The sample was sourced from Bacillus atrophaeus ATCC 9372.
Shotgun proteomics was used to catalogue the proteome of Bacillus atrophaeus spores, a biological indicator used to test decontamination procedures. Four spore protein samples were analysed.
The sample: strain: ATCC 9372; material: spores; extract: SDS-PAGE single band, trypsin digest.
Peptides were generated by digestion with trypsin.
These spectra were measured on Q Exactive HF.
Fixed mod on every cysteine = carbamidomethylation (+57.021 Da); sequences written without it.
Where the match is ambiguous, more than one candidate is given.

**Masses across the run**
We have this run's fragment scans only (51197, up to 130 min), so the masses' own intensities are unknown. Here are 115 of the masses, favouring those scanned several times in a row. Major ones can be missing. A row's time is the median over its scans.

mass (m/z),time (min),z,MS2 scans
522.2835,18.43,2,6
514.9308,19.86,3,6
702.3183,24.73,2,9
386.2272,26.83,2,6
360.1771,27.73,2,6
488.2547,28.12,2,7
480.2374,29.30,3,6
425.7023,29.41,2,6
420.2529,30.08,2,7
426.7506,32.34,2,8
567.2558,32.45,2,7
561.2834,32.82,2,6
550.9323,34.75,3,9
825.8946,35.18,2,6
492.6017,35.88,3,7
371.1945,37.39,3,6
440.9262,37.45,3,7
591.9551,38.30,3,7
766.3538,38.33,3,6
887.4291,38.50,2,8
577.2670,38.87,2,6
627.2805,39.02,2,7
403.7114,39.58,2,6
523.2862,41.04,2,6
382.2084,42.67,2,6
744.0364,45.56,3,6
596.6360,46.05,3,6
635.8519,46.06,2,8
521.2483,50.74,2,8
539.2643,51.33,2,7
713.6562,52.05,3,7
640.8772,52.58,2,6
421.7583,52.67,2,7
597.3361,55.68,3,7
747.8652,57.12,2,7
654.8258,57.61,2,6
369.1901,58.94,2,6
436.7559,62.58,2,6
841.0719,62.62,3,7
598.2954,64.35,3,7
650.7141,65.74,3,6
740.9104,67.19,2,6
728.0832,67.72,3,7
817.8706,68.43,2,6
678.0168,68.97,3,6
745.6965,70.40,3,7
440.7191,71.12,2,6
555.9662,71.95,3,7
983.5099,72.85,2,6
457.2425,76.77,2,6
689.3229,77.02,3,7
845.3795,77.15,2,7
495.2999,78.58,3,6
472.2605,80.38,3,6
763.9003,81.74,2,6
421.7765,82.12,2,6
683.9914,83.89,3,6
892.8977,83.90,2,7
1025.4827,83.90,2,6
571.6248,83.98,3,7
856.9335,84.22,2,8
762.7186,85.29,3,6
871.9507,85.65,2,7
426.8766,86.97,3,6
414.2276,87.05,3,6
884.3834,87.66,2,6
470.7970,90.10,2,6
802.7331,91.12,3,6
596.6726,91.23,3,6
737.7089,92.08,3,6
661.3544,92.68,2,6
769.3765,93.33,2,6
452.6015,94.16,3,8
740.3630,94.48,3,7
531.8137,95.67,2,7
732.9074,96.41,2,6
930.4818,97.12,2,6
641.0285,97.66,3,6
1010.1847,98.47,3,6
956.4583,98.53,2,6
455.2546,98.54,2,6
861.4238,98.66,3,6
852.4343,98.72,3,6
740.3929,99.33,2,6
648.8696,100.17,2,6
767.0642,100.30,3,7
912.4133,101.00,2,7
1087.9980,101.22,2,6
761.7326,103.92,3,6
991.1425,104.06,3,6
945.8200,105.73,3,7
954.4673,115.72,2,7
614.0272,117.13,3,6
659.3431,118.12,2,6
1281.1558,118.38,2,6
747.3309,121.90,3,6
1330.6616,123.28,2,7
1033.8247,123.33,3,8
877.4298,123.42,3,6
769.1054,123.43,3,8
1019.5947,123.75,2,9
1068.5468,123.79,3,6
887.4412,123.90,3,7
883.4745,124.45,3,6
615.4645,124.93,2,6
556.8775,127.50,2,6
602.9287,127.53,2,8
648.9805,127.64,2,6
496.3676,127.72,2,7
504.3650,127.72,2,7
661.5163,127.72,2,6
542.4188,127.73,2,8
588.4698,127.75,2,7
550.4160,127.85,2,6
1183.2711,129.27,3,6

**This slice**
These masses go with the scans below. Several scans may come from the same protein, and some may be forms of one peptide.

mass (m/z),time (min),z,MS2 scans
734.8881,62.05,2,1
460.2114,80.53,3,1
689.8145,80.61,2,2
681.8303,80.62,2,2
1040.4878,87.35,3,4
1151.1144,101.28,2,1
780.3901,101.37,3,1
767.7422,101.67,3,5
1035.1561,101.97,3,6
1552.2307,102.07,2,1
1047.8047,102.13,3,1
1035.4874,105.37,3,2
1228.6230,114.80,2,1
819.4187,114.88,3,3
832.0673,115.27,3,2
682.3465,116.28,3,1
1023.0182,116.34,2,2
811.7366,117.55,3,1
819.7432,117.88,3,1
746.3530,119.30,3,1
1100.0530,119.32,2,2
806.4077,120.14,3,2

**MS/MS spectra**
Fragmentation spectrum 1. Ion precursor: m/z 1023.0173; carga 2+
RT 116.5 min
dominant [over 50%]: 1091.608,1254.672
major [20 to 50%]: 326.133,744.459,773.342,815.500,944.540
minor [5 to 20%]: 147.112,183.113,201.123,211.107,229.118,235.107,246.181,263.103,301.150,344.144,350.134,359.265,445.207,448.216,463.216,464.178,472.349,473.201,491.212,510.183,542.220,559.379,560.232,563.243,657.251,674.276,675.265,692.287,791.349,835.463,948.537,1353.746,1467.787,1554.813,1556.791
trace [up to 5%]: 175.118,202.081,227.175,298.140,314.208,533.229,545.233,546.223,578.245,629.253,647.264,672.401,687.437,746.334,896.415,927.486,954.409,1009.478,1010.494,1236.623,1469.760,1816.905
Plausible peptides:
- EVDFSNVYFEAGQSLLVK - near certain, 99%
Protein: Glutamine ABC transporter (Glutamine-binding lipoprotein) (BATR1942_11435, A0ABM5LZH1)
Ions assigned: y_11 at 1254.672, y_10 at 1091.608, y_8 at 815.500, y_9 at 944.540, b_3-H2O at 326.133, y_7 at 744.459, b_7-H2O at 773.342, a_2 at 201.123, y_12 at 1353.746, y_14 at 1554.813, b_3 at 344.144, y_5 at 559.379, y_13 at 1467.787, b_4-H2O at 473.201, b_7 at 791.349, y_1 at 147.112, int(FS) at 235.107, b_2-H2O at 211.107, y_2 at 246.181, b_5-H2O at 560.232, int(DF) at 263.103, b_6 at 692.287, b_6-NH3 at 675.265, y_3 at 359.265, y_4 at 472.349, b_6-H2O at 674.276, b_2 at 229.118, b_4 at 491.212, a_4 at 463.216, int(SNV) at 301.150, int(FSNV) at 448.216, int(DFS) at 350.134, int(DFSN) at 464.178, y_6 at 687.437, b_8 at 954.409, y_16 at 1816.905, int(SLL) at 314.208, int(SN) at 202.081, int(LL) at 227.175, b_5 at 578.245

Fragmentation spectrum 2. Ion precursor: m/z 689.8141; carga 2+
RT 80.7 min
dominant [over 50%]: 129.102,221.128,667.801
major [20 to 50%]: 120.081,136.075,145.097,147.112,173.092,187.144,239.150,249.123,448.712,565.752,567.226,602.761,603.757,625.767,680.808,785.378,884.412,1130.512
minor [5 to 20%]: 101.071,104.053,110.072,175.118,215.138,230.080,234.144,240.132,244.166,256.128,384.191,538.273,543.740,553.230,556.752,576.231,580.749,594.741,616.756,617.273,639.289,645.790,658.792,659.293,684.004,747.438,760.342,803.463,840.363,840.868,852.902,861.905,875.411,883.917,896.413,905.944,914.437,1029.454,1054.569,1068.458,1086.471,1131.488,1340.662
Plausible peptides:
- TFTDEPYGIAVK plus a calcium ion in place of two protons (+37.947 Da), site not determined - very likely, 90%
Protein: Glutamine ABC transporter (Glutamine-binding lipoprotein) (BATR1942_11435, A0ABM5LZH1)
Ions assigned: a_2 at 221.128, y_1-H2O at 129.102, precursor-H2O^2 at 680.808, y_8-H2O^2 at 448.712, b_2 at 249.123, Y immonium at 136.075, y_10 at 1130.512, y_10^2 at 565.752, F immonium at 120.081, y_1 at 147.112, y_9 at 1029.454, y_11^2 at 639.289, y_7 at 747.438, y_8-H2O at 896.413, y_10-H2O^2 at 556.752

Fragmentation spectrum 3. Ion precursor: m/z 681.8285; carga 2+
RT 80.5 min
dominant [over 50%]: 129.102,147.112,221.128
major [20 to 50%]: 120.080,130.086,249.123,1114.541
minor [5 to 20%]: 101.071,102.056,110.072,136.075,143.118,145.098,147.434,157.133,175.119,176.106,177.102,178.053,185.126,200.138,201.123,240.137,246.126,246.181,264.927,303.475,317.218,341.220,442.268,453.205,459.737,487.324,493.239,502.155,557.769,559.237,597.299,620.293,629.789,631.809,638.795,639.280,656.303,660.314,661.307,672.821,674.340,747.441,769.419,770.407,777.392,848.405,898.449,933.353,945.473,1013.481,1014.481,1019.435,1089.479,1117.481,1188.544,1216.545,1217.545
Compared with scan 2, the neutral mass is about 15.97 Da lighter. Recurring here: that scan's b_2, y_1 and y_7. Moved by the same mass, divided by the ion's charge: that scan's y_9 to 1013.481, y_10 to 1114.541, y_10^2 to 557.769.
Plausible peptides:
- TFTDEPYGIAVK with a sodium ion in place of a proton (+21.982 Da) (unlocalised) - very likely, 90%
Protein: Glutamine ABC transporter (Glutamine-binding lipoprotein) (BATR1942_11435, A0ABM5LZH1)
Ions assigned: a_2 at 221.128, y_1 at 147.112, y_1-H2O at 129.102, y_10 at 1114.541, y_1-NH3 at 130.086, F immonium at 120.080, b_2 at 249.123, y_7 at 747.441, b_10 at 1117.481, y_2 at 246.181, y_3 at 317.218, Y immonium at 136.075, precursor-H2O^2 at 672.821, y_9 M+1 at 1014.481, b_8 at 933.353, y_9 at 1013.481, y_10^2 at 557.769, int(IA-CO) at 157.133, y_8 at 898.449, b_11 M+1 at 1217.545, a_10 at 1089.479, b_11 at 1216.545, y_5 at 487.324, int(IA) at 185.126, int(GIAV) at 341.220

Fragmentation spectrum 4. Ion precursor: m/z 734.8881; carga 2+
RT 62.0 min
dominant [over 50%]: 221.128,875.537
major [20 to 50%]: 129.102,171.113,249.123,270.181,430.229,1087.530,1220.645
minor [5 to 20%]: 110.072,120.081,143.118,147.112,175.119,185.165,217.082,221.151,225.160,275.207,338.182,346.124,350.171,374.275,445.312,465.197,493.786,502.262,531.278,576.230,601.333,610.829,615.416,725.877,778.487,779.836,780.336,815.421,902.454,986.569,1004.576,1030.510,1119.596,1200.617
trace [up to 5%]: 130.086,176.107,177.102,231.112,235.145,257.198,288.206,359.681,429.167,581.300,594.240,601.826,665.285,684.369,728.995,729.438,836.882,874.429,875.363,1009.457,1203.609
Compared with scan 2, this peptide measures about 90.15 Da heavier. Recurring here: that scan's b_2 and y_1. Shifted by that mass, divided by the ion's charge: scan 2's y_9 to 1119.596 (y_10 here), y_10 to 1220.645 (y_11 here), y_10^2 to 610.829 (y_11^2 here), y_11^2 to 684.369 (y_12^2 here).
Plausible peptides:
- TFTDEPYGIAVKK - near certain, 99%
Protein: Glutamine ABC transporter (Glutamine-binding lipoprotein) (BATR1942_11435, A0ABM5LZH1)
Ions assigned: a_2 at 221.128, y_8 at 875.537, y_11 at 1220.645, b_2 at 249.123, y_1-H2O at 129.102, y_10 at 1119.596, y_9 at 1004.576, y_11^2 at 610.829, int(TDE) at 346.124, y_2 at 275.207, y_4 at 445.312, int(TD) at 217.082, y_1 at 147.112, int(PYGIAV) at 601.333, F immonium at 120.081, y_6 at 615.416, precursor-H2O^2 at 725.877, b_4 at 465.197, y_9-H2O^2 at 493.786, y_9-H2O at 986.569, b_5-H2O at 576.230, int(PYGIA) at 502.262, b_3 at 350.171, y_7 at 778.487, y_3 at 374.275, y_1-NH3 at 130.086, y_12^2 at 684.369, b_2-H2O at 231.112, y_2-H2O at 257.198, y_11-H2O^2 at 601.826, b_5 at 594.240
Likely also present: VAVIGQSGNLTPADK/2 at m/z 735.40, with b_2 at 171.113, b_3 at 270.181, y_4 at 430.229, y_5 at 531.278, y_8 at 815.421, y_9 at 902.454, y_10 at 1030.510, y_11 at 1087.530, y_12 at 1200.617

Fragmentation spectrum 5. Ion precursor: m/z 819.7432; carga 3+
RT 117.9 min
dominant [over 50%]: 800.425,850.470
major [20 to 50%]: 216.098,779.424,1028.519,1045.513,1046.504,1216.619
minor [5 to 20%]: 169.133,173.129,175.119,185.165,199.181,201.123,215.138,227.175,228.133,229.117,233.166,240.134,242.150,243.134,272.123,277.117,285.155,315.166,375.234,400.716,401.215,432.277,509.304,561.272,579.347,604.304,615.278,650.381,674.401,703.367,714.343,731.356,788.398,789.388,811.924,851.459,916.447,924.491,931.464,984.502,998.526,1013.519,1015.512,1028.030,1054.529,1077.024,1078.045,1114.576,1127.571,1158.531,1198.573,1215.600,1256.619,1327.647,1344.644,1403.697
Plausible peptides:
- EKAPN(deam)ATVLEFENYAEAFTALK - likely, 80%
Protein: Glutamine ABC transporter (Glutamine-binding lipoprotein) (BATR1942_11435, A0ABM5LZH1), if the peptide is right
Ions assigned: y_8 at 850.470, y_7 at 779.424, y_9 at 1013.519, b_13-NH3^2 at 714.343, y_6 at 650.381, b_2-H2O at 240.134, y_10 at 1127.571, b_10 at 1054.529, y_12 at 1403.697, y_5 at 579.347, y_11 at 1256.619, int(AEA) at 272.123, y_4 at 432.277

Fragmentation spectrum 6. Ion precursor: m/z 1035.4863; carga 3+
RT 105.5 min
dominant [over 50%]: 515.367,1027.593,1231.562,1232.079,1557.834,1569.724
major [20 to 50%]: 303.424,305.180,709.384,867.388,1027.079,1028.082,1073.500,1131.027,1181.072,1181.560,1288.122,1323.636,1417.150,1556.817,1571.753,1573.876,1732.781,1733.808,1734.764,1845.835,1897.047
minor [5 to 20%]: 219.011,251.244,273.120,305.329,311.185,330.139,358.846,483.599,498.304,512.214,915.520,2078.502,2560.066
Plausible peptides:
- SGQGEALTTDN(deam)AILYGMADENKDYQLTGK - likely, 80%
Protein: Glutamine ABC transporter (Glutamine-binding lipoprotein) (BATR1942_11435, A0ABM5LZH1), if the peptide is right
Ions assigned: y_22^2 at 1231.562, y_14 at 1569.724, y_16 at 1845.835, y_15 at 1732.781, y_23^2 at 1288.122, y_6 at 709.384, y_24^2 at 1323.636, y_3 at 305.180, y_21^2 at 1181.072, b_4 at 330.139, b_3 at 273.120, b_6-H2O at 512.214

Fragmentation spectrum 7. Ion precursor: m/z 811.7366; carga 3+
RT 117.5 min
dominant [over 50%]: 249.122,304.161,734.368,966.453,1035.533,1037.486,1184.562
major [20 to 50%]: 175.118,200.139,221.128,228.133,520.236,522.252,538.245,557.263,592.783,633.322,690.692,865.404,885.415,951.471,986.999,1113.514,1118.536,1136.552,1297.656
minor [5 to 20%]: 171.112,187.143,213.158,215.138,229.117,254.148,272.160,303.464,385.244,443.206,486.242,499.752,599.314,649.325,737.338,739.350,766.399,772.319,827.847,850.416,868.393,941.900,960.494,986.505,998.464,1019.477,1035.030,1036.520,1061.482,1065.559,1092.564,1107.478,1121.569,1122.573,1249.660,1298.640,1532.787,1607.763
Plausible peptides:
- IPM(ox)LQNGDIDAIVATMTITDER - near certain, 98%
Protein: Glutamine ABC transporter (Glutamine-binding lipoprotein) (BATR1942_11435, A0ABM5LZH1)
Ions assigned: b_11 at 1184.562, y_9 at 1037.486, y_6 at 734.368, y_2 at 304.161, y_8 at 966.453, y_10 at 1136.552, b_8 at 885.415, y_7 at 865.404, b_10 at 1113.514, y_4 at 520.236, y_5 at 633.322, b_12 at 1297.656, y_1 at 175.118, y_10-H2O at 1118.536, y_9-H2O at 1019.477, int(DI) at 229.117, y_14-NH3^2 at 766.399, b_5 at 599.314, int(IV) at 213.158, int(VAT-H2O) at 254.148, int(IVAT) at 385.244, int(TI-CO) at 187.143, int(VAT) at 272.160, int(VA) at 171.112, y_11 at 1249.660, b_8-NH3 at 868.393, int(TI) at 215.138

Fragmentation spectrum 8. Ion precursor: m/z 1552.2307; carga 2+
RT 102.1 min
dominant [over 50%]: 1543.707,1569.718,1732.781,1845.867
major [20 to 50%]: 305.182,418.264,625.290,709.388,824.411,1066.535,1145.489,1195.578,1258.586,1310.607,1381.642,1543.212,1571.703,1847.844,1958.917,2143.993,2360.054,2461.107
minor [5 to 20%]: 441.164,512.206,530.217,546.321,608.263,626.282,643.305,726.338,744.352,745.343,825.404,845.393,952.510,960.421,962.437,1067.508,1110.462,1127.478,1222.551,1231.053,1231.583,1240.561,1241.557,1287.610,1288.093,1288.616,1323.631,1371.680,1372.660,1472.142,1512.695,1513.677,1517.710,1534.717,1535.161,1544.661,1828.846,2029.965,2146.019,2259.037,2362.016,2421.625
Plausible peptides:
- SGQGEALTTDNAILYGMADENKDYQLTGK - near certain, 99%
Protein: Glutamine ABC transporter (Glutamine-binding lipoprotein) (BATR1942_11435, A0ABM5LZH1)
Ions assigned: y_14 at 1569.718, y_16 at 1845.867, y_15 at 1732.781, precursor-NH3^2 at 1543.707, y_6 at 709.388, y_10 at 1195.578, y_7 at 824.411, y_4 at 418.264, b_12 at 1145.489, y_19 at 2143.993, y_12 at 1381.642, y_11 at 1310.607, precursor-H2O^2 at 1543.212, b_13 at 1258.586, y_22 at 2461.107, y_3 at 305.182, y_9 at 1066.535, b_7-H2O at 625.290, y_21 at 2360.054, y_17 at 1958.917, b_6-H2O at 512.206, b_7 at 643.305, y_8 at 952.510, b_13-NH3 at 1241.557, b_8 at 744.352, b_13-H2O at 1240.561, b_10 at 960.421, b_15 at 1534.717, y_13 at 1512.695, b_6 at 530.217, b_8-H2O at 726.338, y_18 at 2029.965, y_20 at 2259.037, y_23^2 at 1287.610, y_16-NH3 at 1828.846, y_5 at 546.321, y_22-NH3^2 at 1222.551, b_14 at 1371.680, b_12-H2O at 1127.478, y_22^2 at 1231.053, b_15-NH3 at 1517.710, b_5-H2O at 441.164, b_9 at 845.393, b_7-NH3 at 626.282

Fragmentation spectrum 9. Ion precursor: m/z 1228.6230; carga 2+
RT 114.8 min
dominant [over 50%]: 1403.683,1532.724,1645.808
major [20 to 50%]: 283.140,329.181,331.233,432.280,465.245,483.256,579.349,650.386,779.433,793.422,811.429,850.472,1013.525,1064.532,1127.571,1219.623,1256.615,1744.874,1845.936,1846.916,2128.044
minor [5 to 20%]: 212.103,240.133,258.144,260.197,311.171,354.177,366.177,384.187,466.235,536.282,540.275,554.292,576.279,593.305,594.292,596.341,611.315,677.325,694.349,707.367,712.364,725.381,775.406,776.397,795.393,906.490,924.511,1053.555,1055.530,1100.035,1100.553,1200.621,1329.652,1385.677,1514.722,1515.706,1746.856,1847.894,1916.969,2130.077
Plausible peptides:
- EKAPNATVLEFENYAEAFTALK - near certain, 99%
Protein: Glutamine ABC transporter (Glutamine-binding lipoprotein) (BATR1942_11435, A0ABM5LZH1)
Ions assigned: y_14 at 1645.808, y_13 at 1532.724, y_12 at 1403.683, precursor-H2O^2 at 1219.623, y_16 at 1845.936, b_3 at 329.181, y_19^2 at 1064.532, y_11 at 1256.615, y_4 at 432.280, y_15 at 1744.874, int(APN) at 283.140, y_6 at 650.386, y_10 at 1127.571, y_19 at 2128.044, y_5 at 579.349, y_3 at 331.233, y_8 at 850.472, b_8-H2O at 793.422, y_7 at 779.433, int(PNATV) at 483.256, b_8 at 811.429, y_9 at 1013.525, b_2-H2O at 240.133, int(PN) at 212.103, y_2 at 260.197, b_6 at 611.315, int(PNAT) at 384.187, b_9 at 924.511, int(PNATVL) at 596.341, b_10 at 1053.555, y_17 at 1916.969, b_6-H2O at 593.305, b_2 at 258.144, b_7-H2O at 694.349, b_3-H2O at 311.171, b_6-NH3 at 594.292, y_19-H2O^2 at 1055.530, y_13-NH3 at 1515.706, int(APNA) at 354.177, b_7 at 712.364, y_13-H2O at 1514.722, b_11 at 1200.621, y_12-H2O at 1385.677, b_12 at 1329.652, b_5 at 540.275

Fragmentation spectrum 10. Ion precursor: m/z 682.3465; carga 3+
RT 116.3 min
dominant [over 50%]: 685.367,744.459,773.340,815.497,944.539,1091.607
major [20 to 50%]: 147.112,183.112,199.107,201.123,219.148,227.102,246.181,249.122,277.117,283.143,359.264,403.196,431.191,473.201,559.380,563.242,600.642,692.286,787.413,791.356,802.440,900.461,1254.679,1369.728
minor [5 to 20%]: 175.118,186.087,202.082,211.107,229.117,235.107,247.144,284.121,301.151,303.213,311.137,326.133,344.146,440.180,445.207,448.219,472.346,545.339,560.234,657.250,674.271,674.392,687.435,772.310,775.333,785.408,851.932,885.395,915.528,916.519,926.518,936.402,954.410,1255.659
The same neutral mass as scan 1, in a different charge state and at about the same time. Recurring here: that scan's y_4, y_5, y_6, y_7, y_8, y_9, y_10 and y_11.
Plausible peptides:
- EVDFSNVYFEAGQSLLVK - near certain, 99%
Protein: Glutamine ABC transporter (Glutamine-binding lipoprotein) (BATR1942_11435, A0ABM5LZH1)
Ions assigned: y_7 at 744.459, y_8 at 815.497, y_9 at 944.539, b_7-H2O at 773.340, y_10 at 1091.607, a_2 at 201.123, b_7 at 791.356, int(FE) at 277.117, y_1 at 147.112, y_5 at 559.380, y_3 at 359.264, b_4-H2O at 473.201, b_6 at 692.286, int(FE-CO) at 249.122, int(YF-CO) at 283.143, y_11 at 1254.679, y_2 at 246.181, b_3-H2O at 326.133, y_6 at 687.435, int(SNV) at 301.151, b_2-H2O at 211.107, b_8 at 954.410, int(SN) at 202.082, b_6-H2O at 674.271, int(YF) at 311.137, int(FS) at 235.107, y_4 at 472.346, b_5-H2O at 560.234, b_2 at 229.117, int(YFE) at 440.180, b_8-H2O at 936.402, b_3 at 344.146, int(FSNV) at 448.219, int(GQ) at 186.087
Likely also present: VFPEGFPDELIQELEKR/3 at m/z 682.69, with y_1 at 175.118, b_2 at 247.144, y_2 at 303.213, y_4 at 545.339, y_6 at 802.440, y_7 at 915.528, y_11 at 1369.728

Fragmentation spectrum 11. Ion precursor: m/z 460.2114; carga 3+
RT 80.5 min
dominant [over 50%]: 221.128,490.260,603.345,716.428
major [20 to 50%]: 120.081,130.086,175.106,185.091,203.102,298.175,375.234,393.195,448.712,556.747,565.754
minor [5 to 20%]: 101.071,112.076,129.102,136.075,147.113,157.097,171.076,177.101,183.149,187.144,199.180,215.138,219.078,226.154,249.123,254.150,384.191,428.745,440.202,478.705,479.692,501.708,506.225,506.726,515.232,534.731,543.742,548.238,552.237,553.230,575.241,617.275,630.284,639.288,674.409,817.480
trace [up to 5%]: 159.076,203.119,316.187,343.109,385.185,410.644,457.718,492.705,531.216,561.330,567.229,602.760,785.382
Plausible peptides: no reliable match

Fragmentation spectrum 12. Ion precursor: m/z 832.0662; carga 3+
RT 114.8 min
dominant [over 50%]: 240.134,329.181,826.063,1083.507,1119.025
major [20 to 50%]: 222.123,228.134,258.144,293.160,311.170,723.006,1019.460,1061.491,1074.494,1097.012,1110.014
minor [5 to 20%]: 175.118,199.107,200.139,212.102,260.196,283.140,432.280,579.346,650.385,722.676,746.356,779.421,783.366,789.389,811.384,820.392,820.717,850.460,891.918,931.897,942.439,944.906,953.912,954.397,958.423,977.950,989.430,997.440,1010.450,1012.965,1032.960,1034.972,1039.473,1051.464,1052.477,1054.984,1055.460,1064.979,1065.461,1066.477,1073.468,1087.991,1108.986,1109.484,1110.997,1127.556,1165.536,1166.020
Relative to scan 9, this peptide measures about 37.95 Da heavier. The peaks in common include that scan's b_3, y_2, y_4, y_5, y_6, y_7, y_8 and y_10. Moved by the same mass, divided by the ion's charge: that scan's y_19^2 to 1083.507.
Plausible peptides:
- EKAPNATVLEFENYAEAFTALK with a calcium ion in place of two protons (+37.947 Da); the site is not settled - very likely, 90%
Protein: Glutamine ABC transporter (Glutamine-binding lipoprotein) (BATR1942_11435, A0ABM5LZH1)
Ions assigned: y_19^2 at 1083.507, b_2-H2O at 240.134, b_3 at 329.181, y_20^2 at 1119.025, precursor-H2O^3 at 826.063, b_3-H2O at 311.170, y_19^3 M+1 at 723.006, b_10-NH3 at 1074.494, y_20-H2O^2 at 1110.014, b_2 at 258.144, y_19^3 at 722.676, y_2 at 260.196, y_6 at 650.385, b_20-NH3^2 at 1109.484, int(KA) at 200.139, y_18^2 at 1034.972, y_8 at 850.460, y_17^2 at 977.950, int(APN) at 283.140, y_7 at 779.421, y_10 at 1127.556, b_20-H2O^2 at 1108.986, y_16^2 at 942.439, b_19-H2O^2 at 1073.468, y_4 at 432.280, int(PN) at 212.102, b_17^2 at 958.423, b_21-H2O^2 at 1165.536, y_15^2 at 891.918, b_21-NH3^2 at 1166.020, y_5 at 579.346

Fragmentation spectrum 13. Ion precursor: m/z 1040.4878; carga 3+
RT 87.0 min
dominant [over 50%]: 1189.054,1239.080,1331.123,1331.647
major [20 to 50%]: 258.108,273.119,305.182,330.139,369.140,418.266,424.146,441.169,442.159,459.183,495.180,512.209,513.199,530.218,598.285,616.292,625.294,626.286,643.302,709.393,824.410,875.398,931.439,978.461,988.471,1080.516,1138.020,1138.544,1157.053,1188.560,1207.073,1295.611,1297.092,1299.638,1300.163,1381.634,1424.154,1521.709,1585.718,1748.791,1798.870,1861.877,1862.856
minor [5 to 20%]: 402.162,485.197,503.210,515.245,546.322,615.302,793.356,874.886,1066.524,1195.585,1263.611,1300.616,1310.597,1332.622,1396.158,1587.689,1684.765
Compared with scan 8, the neutral mass is about 15.99 Da heavier. Shared peaks include scan 8's y_3, y_4, y_5, y_6, y_7, y_10, y_11 and y_12. Shifted by that mass, divided by the ion's charge: scan 8's y_14 to 1585.718, y_15 to 1748.791, y_16 to 1861.877, y_23^2 to 1295.611.
Plausible peptides:
- SGQGEALTTDNAILYGM(ox)ADENKDYQLTGK - near certain, 99%
Protein: Glutamine ABC transporter (Glutamine-binding lipoprotein) (BATR1942_11435, A0ABM5LZH1)
Ions assigned: y_22^2 at 1239.080, y_21^2 M+1 at 1189.054, y_24^2 at 1331.123, y_23^2 at 1295.611, y_14 at 1585.718, y_15 at 1748.791, y_3 at 305.182, y_16 at 1861.877, b_3 at 273.119, b_6-H2O at 512.209, y_21^2 at 1188.560, y_6 at 709.393, b_7-H2O at 625.294, y_16^2 at 931.439, y_22-CH4SO^2 at 1207.073, y_12 at 1381.634, b_6 at 530.218, y_26^2 at 1424.154, y_14-CH4SO at 1521.709, b_5-H2O at 441.169, b_5-NH3 at 442.159, y_7 at 824.410, y_19^2 at 1080.516, b_5 at 459.183, y_4 at 418.266, int(GEA) at 258.108, b_7 at 643.302, b_4 at 330.139, b_6-NH3 at 513.199, y_20^2 at 1138.020, b_7-NH3 at 626.286, y_10 at 1195.585, y_23-CH4SO^2 at 1263.611, y_15^2 at 874.886, y_11 at 1310.597, y_15-CH4SO at 1684.765, y_14^2 at 793.356, int(TDNA) at 402.162, y_5 at 546.322

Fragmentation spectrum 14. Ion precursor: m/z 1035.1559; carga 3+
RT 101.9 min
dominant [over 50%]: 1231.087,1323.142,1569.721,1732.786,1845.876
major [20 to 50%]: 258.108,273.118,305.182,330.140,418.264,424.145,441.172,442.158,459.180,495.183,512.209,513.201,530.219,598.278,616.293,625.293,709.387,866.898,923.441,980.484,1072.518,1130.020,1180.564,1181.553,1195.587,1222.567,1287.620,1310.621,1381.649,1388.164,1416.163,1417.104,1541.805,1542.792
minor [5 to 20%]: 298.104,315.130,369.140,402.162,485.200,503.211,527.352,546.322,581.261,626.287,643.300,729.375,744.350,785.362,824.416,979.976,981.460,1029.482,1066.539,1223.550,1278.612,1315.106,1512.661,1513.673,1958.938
The same neutral mass as scan 8, at another charge and at about the same time. The peaks in common include that scan's y_10, y_11, y_12, y_14, y_15, y_16, y_17 and y_23^2.
Plausible peptides:
- SGQGEALTTDNAILYGMADENKDYQLTGK - near certain, 99%
Protein: Glutamine ABC transporter (Glutamine-binding lipoprotein) (BATR1942_11435, A0ABM5LZH1)
Ions assigned: y_14 at 1569.721, y_22^2 at 1231.087, y_15 at 1732.786, y_16 at 1845.876, y_24^2 at 1323.142, y_21^2 at 1180.564, y_3 at 305.182, y_23^2 at 1287.620, b_3 at 273.118, b_6-H2O at 512.209, y_6 at 709.387, y_12 at 1381.649, y_26^2 at 1416.163, y_19^2 at 1072.518, b_5-H2O at 441.172, b_7-H2O at 625.293, y_16^2 at 923.441, b_6 at 530.219, int(GEA) at 258.108, y_11 at 1310.621, y_10 at 1195.587, y_4 at 418.264, b_4 at 330.140, y_15^2 at 866.898, y_17^2 M+1 at 980.484, b_5 at 459.180, b_6-NH3 at 513.201, y_20^2 at 1130.020, y_22-NH3^2 at 1222.567, b_5-NH3 at 442.158, b_7-NH3 at 626.287, y_7 at 824.416, y_9 at 1066.539, y_17 at 1958.938, b_7 at 643.300, y_14^2 at 785.362, y_5 at 546.322, b_8 at 744.350, int(TDNA) at 402.162, precursor-NH3^3 at 1029.482, y_17^2 at 979.976, int(QGE) at 315.130, y_23-H2O^2 at 1278.612

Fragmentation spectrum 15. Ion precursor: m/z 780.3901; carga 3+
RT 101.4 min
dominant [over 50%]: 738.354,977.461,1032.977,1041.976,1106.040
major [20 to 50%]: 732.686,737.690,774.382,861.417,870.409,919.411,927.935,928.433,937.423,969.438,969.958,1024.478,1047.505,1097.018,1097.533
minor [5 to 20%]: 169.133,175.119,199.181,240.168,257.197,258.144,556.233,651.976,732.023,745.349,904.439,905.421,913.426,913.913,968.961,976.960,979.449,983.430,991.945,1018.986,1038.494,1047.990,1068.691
Plausible peptides: unknown

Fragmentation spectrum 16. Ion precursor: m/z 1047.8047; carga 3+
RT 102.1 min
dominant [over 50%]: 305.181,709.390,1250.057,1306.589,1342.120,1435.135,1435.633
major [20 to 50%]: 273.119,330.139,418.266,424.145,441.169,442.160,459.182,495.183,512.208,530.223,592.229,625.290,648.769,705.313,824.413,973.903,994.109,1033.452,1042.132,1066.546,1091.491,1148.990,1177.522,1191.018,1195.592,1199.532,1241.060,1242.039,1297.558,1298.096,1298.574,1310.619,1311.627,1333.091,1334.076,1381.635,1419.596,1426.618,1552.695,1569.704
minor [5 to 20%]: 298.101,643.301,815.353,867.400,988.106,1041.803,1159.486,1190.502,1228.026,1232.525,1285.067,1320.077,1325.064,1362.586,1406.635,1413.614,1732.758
Against scan 8, the neutral mass is about 37.95 Da heavier. The peaks in common include that scan's y_6, y_7, y_9, y_10, y_11, y_12, y_14 and y_15. Shifted by that mass, divided by the ion's charge: scan 8's y_23^2 to 1306.589.
Plausible peptides:
- SGQGEALTTDNAILYGMADENKDYQLTGK with a calcium ion in place of two protons (+37.947 Da); the site is not settled - very likely, 90%
Protein: Glutamine ABC transporter (Glutamine-binding lipoprotein) (BATR1942_11435, A0ABM5LZH1)
Ions assigned: y_26^2 M+1 at 1435.633, y_22^2 at 1250.057, y_24^2 at 1342.120, y_6 at 709.390, y_23^2 at 1306.589, y_3 at 305.181, y_26^2 at 1435.135, precursor-NH3^3 at 1042.132, y_21^2 at 1199.532, y_10 at 1195.592, y_22-H2O^2 at 1241.060, b_3 at 273.119, y_23-NH3^2 at 1298.096, b_6 at 530.223, b_4 at 330.139, b_5-H2O at 441.169, b_6-H2O at 512.208, y_21-NH3^2 at 1191.018, y_7 at 824.413, y_26-NH3^2 at 1426.618, y_4 at 418.266, y_14 at 1569.704, b_7-H2O at 625.290, y_24-H2O^2 at 1333.091, y_14-NH3 at 1552.695, b_5 at 459.182, y_20^2 at 1148.990, y_12 at 1381.635, y_9 at 1066.546, b_5-NH3 at 442.160, y_11 at 1310.619, b_22^2 at 1159.486, b_7 at 643.301, precursor-H2O^3 at 1041.803, y_25^2 at 1406.635, y_15 at 1732.758, b_25^2 at 1362.586

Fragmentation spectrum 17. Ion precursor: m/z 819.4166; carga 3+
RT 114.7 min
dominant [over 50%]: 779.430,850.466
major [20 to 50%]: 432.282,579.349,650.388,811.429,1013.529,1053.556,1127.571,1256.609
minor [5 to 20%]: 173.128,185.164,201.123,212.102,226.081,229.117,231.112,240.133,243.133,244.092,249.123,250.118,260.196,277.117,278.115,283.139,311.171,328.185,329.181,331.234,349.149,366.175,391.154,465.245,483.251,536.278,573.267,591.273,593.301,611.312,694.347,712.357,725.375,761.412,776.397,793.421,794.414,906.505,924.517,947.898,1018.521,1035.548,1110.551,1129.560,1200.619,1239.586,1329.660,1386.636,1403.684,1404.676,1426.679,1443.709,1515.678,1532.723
Same neutral mass as scan 9, at another charge and at about the same time. The peaks in common include that scan's y_6, y_7, y_8, y_9, y_10, y_11, y_12 and y_13.
Plausible peptides:
- EKAPNATVLEFENYAEAFTALK - near certain, 99%
Protein: Glutamine ABC transporter (Glutamine-binding lipoprotein) (BATR1942_11435, A0ABM5LZH1)
Ions assigned: y_8 at 850.466, y_7 at 779.430, y_10 at 1127.571, y_9 at 1013.529, y_6 at 650.388, b_10 at 1053.556, y_5 at 579.349, y_4 at 432.282, y_11 at 1256.609, b_8 at 811.429, b_8-H2O at 793.421, int(EF) at 277.117, b_9 at 924.517, b_10-H2O at 1035.548, b_2-H2O at 240.133, y_3 at 331.234, b_3 at 329.181, y_12 M+1 at 1404.676, b_7-H2O at 694.347, y_11-NH3 at 1239.586, int(LE) at 243.133, y_12 at 1403.684, int(FT) at 249.123, int(APN) at 283.139, y_2 at 260.196, y_10-NH3 at 1110.551, int(NY-CO) at 250.118, int(TV) at 201.123, b_9-H2O at 906.505, b_13 at 1443.709, int(PN) at 212.102, y_13 at 1532.723, b_11 at 1200.619, b_6 at 611.312, b_7 at 712.357, b_6-H2O at 593.301, y_7-H2O at 761.412, int(NY) at 278.115, int(EN) at 244.092, y_21^3 at 776.397, int(PNATV) at 483.251, b_12 at 1329.660, int(NYA) at 349.149, int(TV-CO) at 173.128, b_3-H2O at 311.171, int(FT-H2O) at 231.112, int(EN-H2O) at 226.081, b_13-NH3 at 1426.679

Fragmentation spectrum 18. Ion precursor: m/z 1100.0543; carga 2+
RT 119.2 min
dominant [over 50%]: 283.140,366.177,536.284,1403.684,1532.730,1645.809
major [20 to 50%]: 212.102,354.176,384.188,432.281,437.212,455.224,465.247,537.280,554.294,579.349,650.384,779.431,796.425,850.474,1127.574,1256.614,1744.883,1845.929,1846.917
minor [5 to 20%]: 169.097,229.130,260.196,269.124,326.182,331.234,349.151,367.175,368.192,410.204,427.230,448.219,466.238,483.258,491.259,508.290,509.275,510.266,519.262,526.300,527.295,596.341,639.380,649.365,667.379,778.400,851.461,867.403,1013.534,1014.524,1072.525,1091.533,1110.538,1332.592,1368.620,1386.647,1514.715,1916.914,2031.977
Relative to scan 17, the neutral mass is about 257.13 Da lighter. Recurring here: that scan's y_6, y_7, y_8, y_9, y_10, y_11, y_12 and y_13. Shifted by that mass: that scan's b_6 to 354.176 (b_4 here), b_7 to 455.224 (b_5 here), b_8 to 554.294 (b_6 here), b_9 to 667.379 (b_7 here), b_10 to 796.425 (b_8 here).
Plausible peptides:
- APNATVLEFENYAEAFTALK - near certain, 99%
Protein: Glutamine ABC transporter (Glutamine-binding lipoprotein) (BATR1942_11435, A0ABM5LZH1)
Ions assigned: y_14 at 1645.809, b_3 at 283.140, y_12 at 1403.684, y_13 at 1532.730, b_6-H2O at 536.284, y_6 at 650.384, b_5-H2O at 437.212, b_4 at 354.176, y_11 at 1256.614, y_15 at 1744.883, int(PN) at 212.102, y_10 at 1127.574, b_5 at 455.224, y_4 at 432.281, y_5 at 579.349, b_6 at 554.294, y_7 at 779.431, y_8 at 850.474, int(PNAT) at 384.188, b_8 at 796.425, y_16 at 1845.929, a_6 at 526.300, y_9 at 1013.534, int(PNATV) at 483.258, a_4 at 326.182, b_7 at 667.379, y_3 at 331.234, y_13-H2O at 1514.715, y_2 at 260.196, int(PNATVL) at 596.341, b_7-H2O at 649.365, b_8-H2O at 778.400, a_5 at 427.230, int(NYA) at 349.151, b_2 at 169.097, a_7 at 639.380, precursor-NH3^2 at 1091.533, b_10 at 1072.525, y_12-NH3 at 1386.647, y_10-NH3 at 1110.538

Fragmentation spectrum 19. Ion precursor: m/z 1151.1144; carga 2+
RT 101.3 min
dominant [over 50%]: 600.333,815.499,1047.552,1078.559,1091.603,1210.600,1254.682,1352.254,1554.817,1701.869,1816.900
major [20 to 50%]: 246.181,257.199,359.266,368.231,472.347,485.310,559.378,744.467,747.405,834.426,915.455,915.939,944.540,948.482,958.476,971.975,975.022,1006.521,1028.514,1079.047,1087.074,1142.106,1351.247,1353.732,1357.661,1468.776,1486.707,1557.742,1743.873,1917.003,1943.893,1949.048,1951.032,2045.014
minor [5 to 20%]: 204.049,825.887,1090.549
Compared with scan 1, this peptide measures about 256.19 Da heavier. Shared peaks include scan 1's y_7, y_8, y_9, y_10, y_11, y_12, y_14 and y_16. Shifted by that mass: scan 1's b_2 to 485.310 (b_4 here), b_3 to 600.333 (b_5 here), b_4 to 747.405 (b_6 here), b_5 to 834.426 (b_7 here), b_6 to 948.482 (b_8 here).
Plausible peptides:
- KKEVDFSNVYFEAGQSLLVK - near certain, 99%
Protein: Glutamine ABC transporter (Glutamine-binding lipoprotein) (BATR1942_11435, A0ABM5LZH1)
Ions assigned: y_11 at 1254.682, b_5 at 600.333, y_15 at 1701.869, y_8 at 815.499, b_9 at 1047.552, b_10 at 1210.600, y_16 at 1816.900, y_14 at 1554.817, y_10 at 1091.603, y_19-NH3^2 at 1078.559, y_9 at 944.540, b_4 at 485.310, b_6 at 747.405, precursor-H2O^2 at 1142.106, y_3 at 359.266, y_2 at 246.181, b_11 at 1357.661, b_12 at 1486.707, b_18^2 at 1028.514, y_7 at 744.467, b_8 at 948.482, y_18 at 2045.014, y_17^2 at 958.476, b_3-H2O at 368.231, y_19^2 at 1087.074, y_12 at 1353.732, b_7 at 834.426, y_5 at 559.378, b_17^2 at 971.975, b_2 at 257.199, b_13 at 1557.742, b_16^2 at 915.455, y_4 at 472.347

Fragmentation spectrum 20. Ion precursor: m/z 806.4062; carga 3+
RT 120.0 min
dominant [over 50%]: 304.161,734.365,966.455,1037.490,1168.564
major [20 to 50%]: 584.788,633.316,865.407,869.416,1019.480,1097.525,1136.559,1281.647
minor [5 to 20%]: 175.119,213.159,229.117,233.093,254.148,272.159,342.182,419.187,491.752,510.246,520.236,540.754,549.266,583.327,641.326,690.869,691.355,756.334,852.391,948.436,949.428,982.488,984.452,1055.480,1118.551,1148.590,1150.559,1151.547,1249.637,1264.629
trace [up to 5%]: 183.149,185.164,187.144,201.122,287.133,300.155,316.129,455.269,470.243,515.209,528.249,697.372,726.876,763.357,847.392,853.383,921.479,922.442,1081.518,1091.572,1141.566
Compared with scan 7, the neutral mass is about 15.99 Da lighter. The peaks in common include that scan's y_4, y_5, y_6, y_7, y_8, y_9, y_10 and y_11. Shifted by that mass: scan 7's b_5 to 583.327, b_8 to 869.416, b_10 to 1097.525, b_11 to 1168.564, b_12 to 1281.647.
Plausible peptides:
- IPMLQNGDIDAIVATMTITDER - near certain, 98%
Protein: Glutamine ABC transporter (Glutamine-binding lipoprotein) (BATR1942_11435, A0ABM5LZH1)
Ions assigned: b_11 at 1168.564, y_6 at 734.365, y_9 at 1037.490, y_2 at 304.161, y_8 at 966.455, y_7 at 865.407, b_8 at 869.416, y_10 at 1136.559, b_10 at 1097.525, b_12 at 1281.647, y_9-H2O at 1019.480, y_5 at 633.316, y_10-H2O at 1118.551, y_4 at 520.236, y_1 at 175.119, b_5 at 583.327, b_11-NH3 at 1151.547, int(VAT-H2O) at 254.148, y_3 at 419.187, b_8-NH3 at 852.391, int(DI) at 229.117, y_11 at 1249.637, y_8-H2O at 948.436, y_9-H2O^2 at 510.246, b_11-H2O at 1150.559, y_8-NH3 at 949.428, b_3 at 342.182, b_12-NH3 at 1264.629, int(IV) at 213.159, int(TM) at 233.093, int(VAT) at 272.159, int(PMLQ) at 470.243, a_2 at 183.149, int(IV-CO) at 185.164, b_6 at 697.372, int(IDA) at 300.155, int(DI-CO) at 201.122, b_4 at 455.269, y_2-NH3 at 287.133, y_7-H2O at 847.392

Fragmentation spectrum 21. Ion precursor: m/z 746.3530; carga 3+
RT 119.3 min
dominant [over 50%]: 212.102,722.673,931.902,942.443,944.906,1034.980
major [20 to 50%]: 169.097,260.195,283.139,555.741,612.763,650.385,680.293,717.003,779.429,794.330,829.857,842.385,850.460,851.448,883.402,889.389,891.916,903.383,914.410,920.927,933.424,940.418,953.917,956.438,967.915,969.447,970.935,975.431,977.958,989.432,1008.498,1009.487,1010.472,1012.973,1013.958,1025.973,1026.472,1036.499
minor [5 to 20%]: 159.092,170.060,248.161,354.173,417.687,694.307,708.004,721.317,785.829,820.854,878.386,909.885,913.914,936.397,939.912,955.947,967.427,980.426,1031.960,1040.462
Compared with scan 18, the neutral mass is about 37.94 Da heavier. Shared peaks include that scan's b_2, b_3, b_4, y_2, y_6, y_7 and y_8.
Plausible peptides:
- APNATVLEFENYAEAFTALK, carrying a calcium ion in place of two protons (+37.947 Da) at an undetermined site - very likely, 90%
Protein: Glutamine ABC transporter (Glutamine-binding lipoprotein) (BATR1942_11435, A0ABM5LZH1)
Ions assigned: y_19^3 at 722.673, y_18^2 at 1034.980, y_16^2 at 942.443, y_8 at 850.460, y_17^2 at 977.958, y_18-NH3^2 at 1026.472, b_3 at 283.139, y_15^2 at 891.916, y_2 at 260.195, y_18-H2O^2 at 1025.973, b_2 at 169.097, y_14^2 at 842.385, y_6 at 650.385, y_17-NH3^2 at 969.447, y_7 at 779.429, y_16-H2O^2 at 933.424, y_15-NH3^2 at 883.402, y_13^2 at 785.829, b_4 at 354.173

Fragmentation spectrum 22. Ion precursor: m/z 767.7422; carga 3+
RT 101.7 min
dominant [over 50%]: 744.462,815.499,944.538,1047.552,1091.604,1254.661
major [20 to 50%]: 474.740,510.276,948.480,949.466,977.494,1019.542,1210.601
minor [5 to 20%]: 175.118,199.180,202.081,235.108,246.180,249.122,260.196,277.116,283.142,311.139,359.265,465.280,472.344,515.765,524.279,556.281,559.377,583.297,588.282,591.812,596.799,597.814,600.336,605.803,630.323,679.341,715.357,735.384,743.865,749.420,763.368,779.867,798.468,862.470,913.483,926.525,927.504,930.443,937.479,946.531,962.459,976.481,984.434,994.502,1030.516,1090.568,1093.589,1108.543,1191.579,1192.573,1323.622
Same neutral mass as scan 19, at another charge and at about the same time. Shared peaks include that scan's y_3, y_4, y_5, y_7, y_8, y_9, y_10 and y_11.
Plausible peptides:
- KKEVDFSNVYFEAGQSLLVK - near certain, 99%
Protein: Glutamine ABC transporter (Glutamine-binding lipoprotein) (BATR1942_11435, A0ABM5LZH1)
Ions assigned: y_10 at 1091.604, y_8 at 815.499, y_9 at 944.538, y_7 at 744.462, b_9 at 1047.552, y_11 at 1254.661, b_10 at 1210.601, b_8 at 948.480, b_8^2 at 474.740, a_9 at 1019.542, y_2 at 246.180, y_5 at 559.377, int(SN) at 202.081, int(FE) at 277.116, int(YF-CO) at 283.142, y_3 at 359.265, int(FE-CO) at 249.122, b_9^2 at 524.279, y_8-NH3 at 798.468, b_11^2 at 679.341, b_10-H2O^2 at 596.799, b_10^2 at 605.803, b_12^2 at 743.865, int(YF) at 311.139, int(FS) at 235.108, b_9-NH3 at 1030.516, y_9-NH3 at 927.504, y_9-H2O at 926.525, b_5 at 600.336, b_9-NH3^2 at 515.765, y_4 at 472.344

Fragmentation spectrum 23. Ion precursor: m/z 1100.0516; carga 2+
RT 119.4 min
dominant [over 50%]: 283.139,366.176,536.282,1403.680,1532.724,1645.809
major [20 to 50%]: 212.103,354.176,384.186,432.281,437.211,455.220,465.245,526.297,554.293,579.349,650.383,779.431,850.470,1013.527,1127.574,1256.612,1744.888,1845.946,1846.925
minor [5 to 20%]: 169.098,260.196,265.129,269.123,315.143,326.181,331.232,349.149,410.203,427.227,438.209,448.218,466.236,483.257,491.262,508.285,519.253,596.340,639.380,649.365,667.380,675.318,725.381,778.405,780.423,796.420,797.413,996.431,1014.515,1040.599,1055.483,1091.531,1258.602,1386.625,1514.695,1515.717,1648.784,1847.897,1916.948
Same precursor as scan 18 and at about the same time. Shared peaks include that scan's y_9, y_10, y_11, y_12, y_13, y_14, y_15 and y_16.
Plausible peptides:
- APNATVLEFENYAEAFTALK - near certain, 99%
Protein: Glutamine ABC transporter (Glutamine-binding lipoprotein) (BATR1942_11435, A0ABM5LZH1)
Ions assigned: y_14 at 1645.809, b_3 at 283.139, y_12 at 1403.680, y_13 at 1532.724, b_6-H2O at 536.282, y_6 at 650.383, b_4 at 354.176, y_11 at 1256.612, b_5-H2O at 437.211, b_5 at 455.220, y_15 at 1744.888, y_10 at 1127.574, int(PN) at 212.103, b_6 at 554.293, y_5 at 579.349, y_8 at 850.470, y_4 at 432.281, y_7 at 779.431, y_16 at 1845.946, int(PNAT) at 384.186, a_6 at 526.297, y_9 at 1013.527, b_8 at 796.420, b_7-H2O at 649.365, b_7 at 667.380, y_3 at 331.232, a_4 at 326.181, int(PNATV) at 483.257, int(NYA) at 349.149, a_5 at 427.227, y_2 at 260.196, y_13-NH3 at 1515.717, int(PNATVL) at 596.340, b_2 at 169.098, y_13-H2O at 1514.695, precursor-NH3^2 at 1091.531, b_3-H2O at 265.129, a_7 at 639.380, b_8-H2O at 778.405, y_17 at 1916.948

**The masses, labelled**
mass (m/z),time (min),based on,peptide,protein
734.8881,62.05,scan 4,TFTDEPYGIAVKK,Glutamine ABC transporter (Glutamine-binding lipoprotein) (A0ABM5LZH1)
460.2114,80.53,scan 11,not assigned,-
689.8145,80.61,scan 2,TFTDEPYGIAVK with a calcium ion in place of two protons (+37.947 Da) (unlocalised),Glutamine ABC transporter (Glutamine-binding lipoprotein) (A0ABM5LZH1)
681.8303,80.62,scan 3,TFTDEPYGIAVK + a sodium ion in place of a proton (+21.982 Da) (site open),Glutamine ABC transporter (Glutamine-binding lipoprotein) (A0ABM5LZH1)
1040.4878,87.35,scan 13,SGQGEALTTDNAILYGM(ox)ADENKDYQLTGK,Glutamine ABC transporter (Glutamine-binding lipoprotein) (A0ABM5LZH1)
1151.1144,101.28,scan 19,KKEVDFSNVYFEAGQSLLVK,Glutamine ABC transporter (Glutamine-binding lipoprotein) (A0ABM5LZH1)
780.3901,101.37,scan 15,not assigned,-
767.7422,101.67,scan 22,KKEVDFSNVYFEAGQSLLVK,Glutamine ABC transporter (Glutamine-binding lipoprotein) (A0ABM5LZH1)
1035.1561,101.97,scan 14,SGQGEALTTDNAILYGMADENKDYQLTGK,Glutamine ABC transporter (Glutamine-binding lipoprotein) (A0ABM5LZH1)
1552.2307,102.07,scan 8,SGQGEALTTDNAILYGMADENKDYQLTGK,Glutamine ABC transporter (Glutamine-binding lipoprotein) (A0ABM5LZH1)
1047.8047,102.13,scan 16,SGQGEALTTDNAILYGMADENKDYQLTGK + a calcium ion in place of two protons (+37.947 Da) (site open),Glutamine ABC transporter (Glutamine-binding lipoprotein) (A0ABM5LZH1)
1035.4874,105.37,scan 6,SGQGEALTTDN(deam)AILYGMADENKDYQLTGK (uncertain),"Glutamine ABC transporter (Glutamine-binding lipoprotein) (A0ABM5LZH1), if the peptide is right"
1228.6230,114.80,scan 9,EKAPNATVLEFENYAEAFTALK,Glutamine ABC transporter (Glutamine-binding lipoprotein) (A0ABM5LZH1)
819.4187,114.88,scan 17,EKAPNATVLEFENYAEAFTALK,Glutamine ABC transporter (Glutamine-binding lipoprotein) (A0ABM5LZH1)
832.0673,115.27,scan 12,EKAPNATVLEFENYAEAFTALK with a calcium ion in place of two protons (+37.947 Da) (unlocalised),Glutamine ABC transporter (Glutamine-binding lipoprotein) (A0ABM5LZH1)
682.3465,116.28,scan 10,EVDFSNVYFEAGQSLLVK,Glutamine ABC transporter (Glutamine-binding lipoprotein) (A0ABM5LZH1)
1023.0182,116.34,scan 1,EVDFSNVYFEAGQSLLVK,Glutamine ABC transporter (Glutamine-binding lipoprotein) (A0ABM5LZH1)
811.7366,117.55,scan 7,IPM(ox)LQNGDIDAIVATMTITDER,Glutamine ABC transporter (Glutamine-binding lipoprotein) (A0ABM5LZH1)
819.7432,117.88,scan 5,EKAPN(deam)ATVLEFENYAEAFTALK (uncertain),"Glutamine ABC transporter (Glutamine-binding lipoprotein) (A0ABM5LZH1), if the peptide is right"
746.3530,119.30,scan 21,APNATVLEFENYAEAFTALK with a calcium ion in place of two protons (+37.947 Da) (unlocalised),Glutamine ABC transporter (Glutamine-binding lipoprotein) (A0ABM5LZH1)
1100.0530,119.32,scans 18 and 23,APNATVLEFENYAEAFTALK,Glutamine ABC transporter (Glutamine-binding lipoprotein) (A0ABM5LZH1)
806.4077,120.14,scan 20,IPMLQNGDIDAIVATMTITDER,Glutamine ABC transporter (Glutamine-binding lipoprotein) (A0ABM5LZH1)

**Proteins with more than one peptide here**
- Scans 1, 2, 3, 4, 7, 8, 9, 10, 12, 13, 14, 16, 17, 18, 19, 20, 21, 22 and 23: 8 peptides of Glutamine ABC transporter (Glutamine-binding lipoprotein) (BATR1942_11435, A0ABM5LZH1). These scans cover residues 104-145 and 176-239 of its 275 residues. Scans 5 and 6 may belong here too.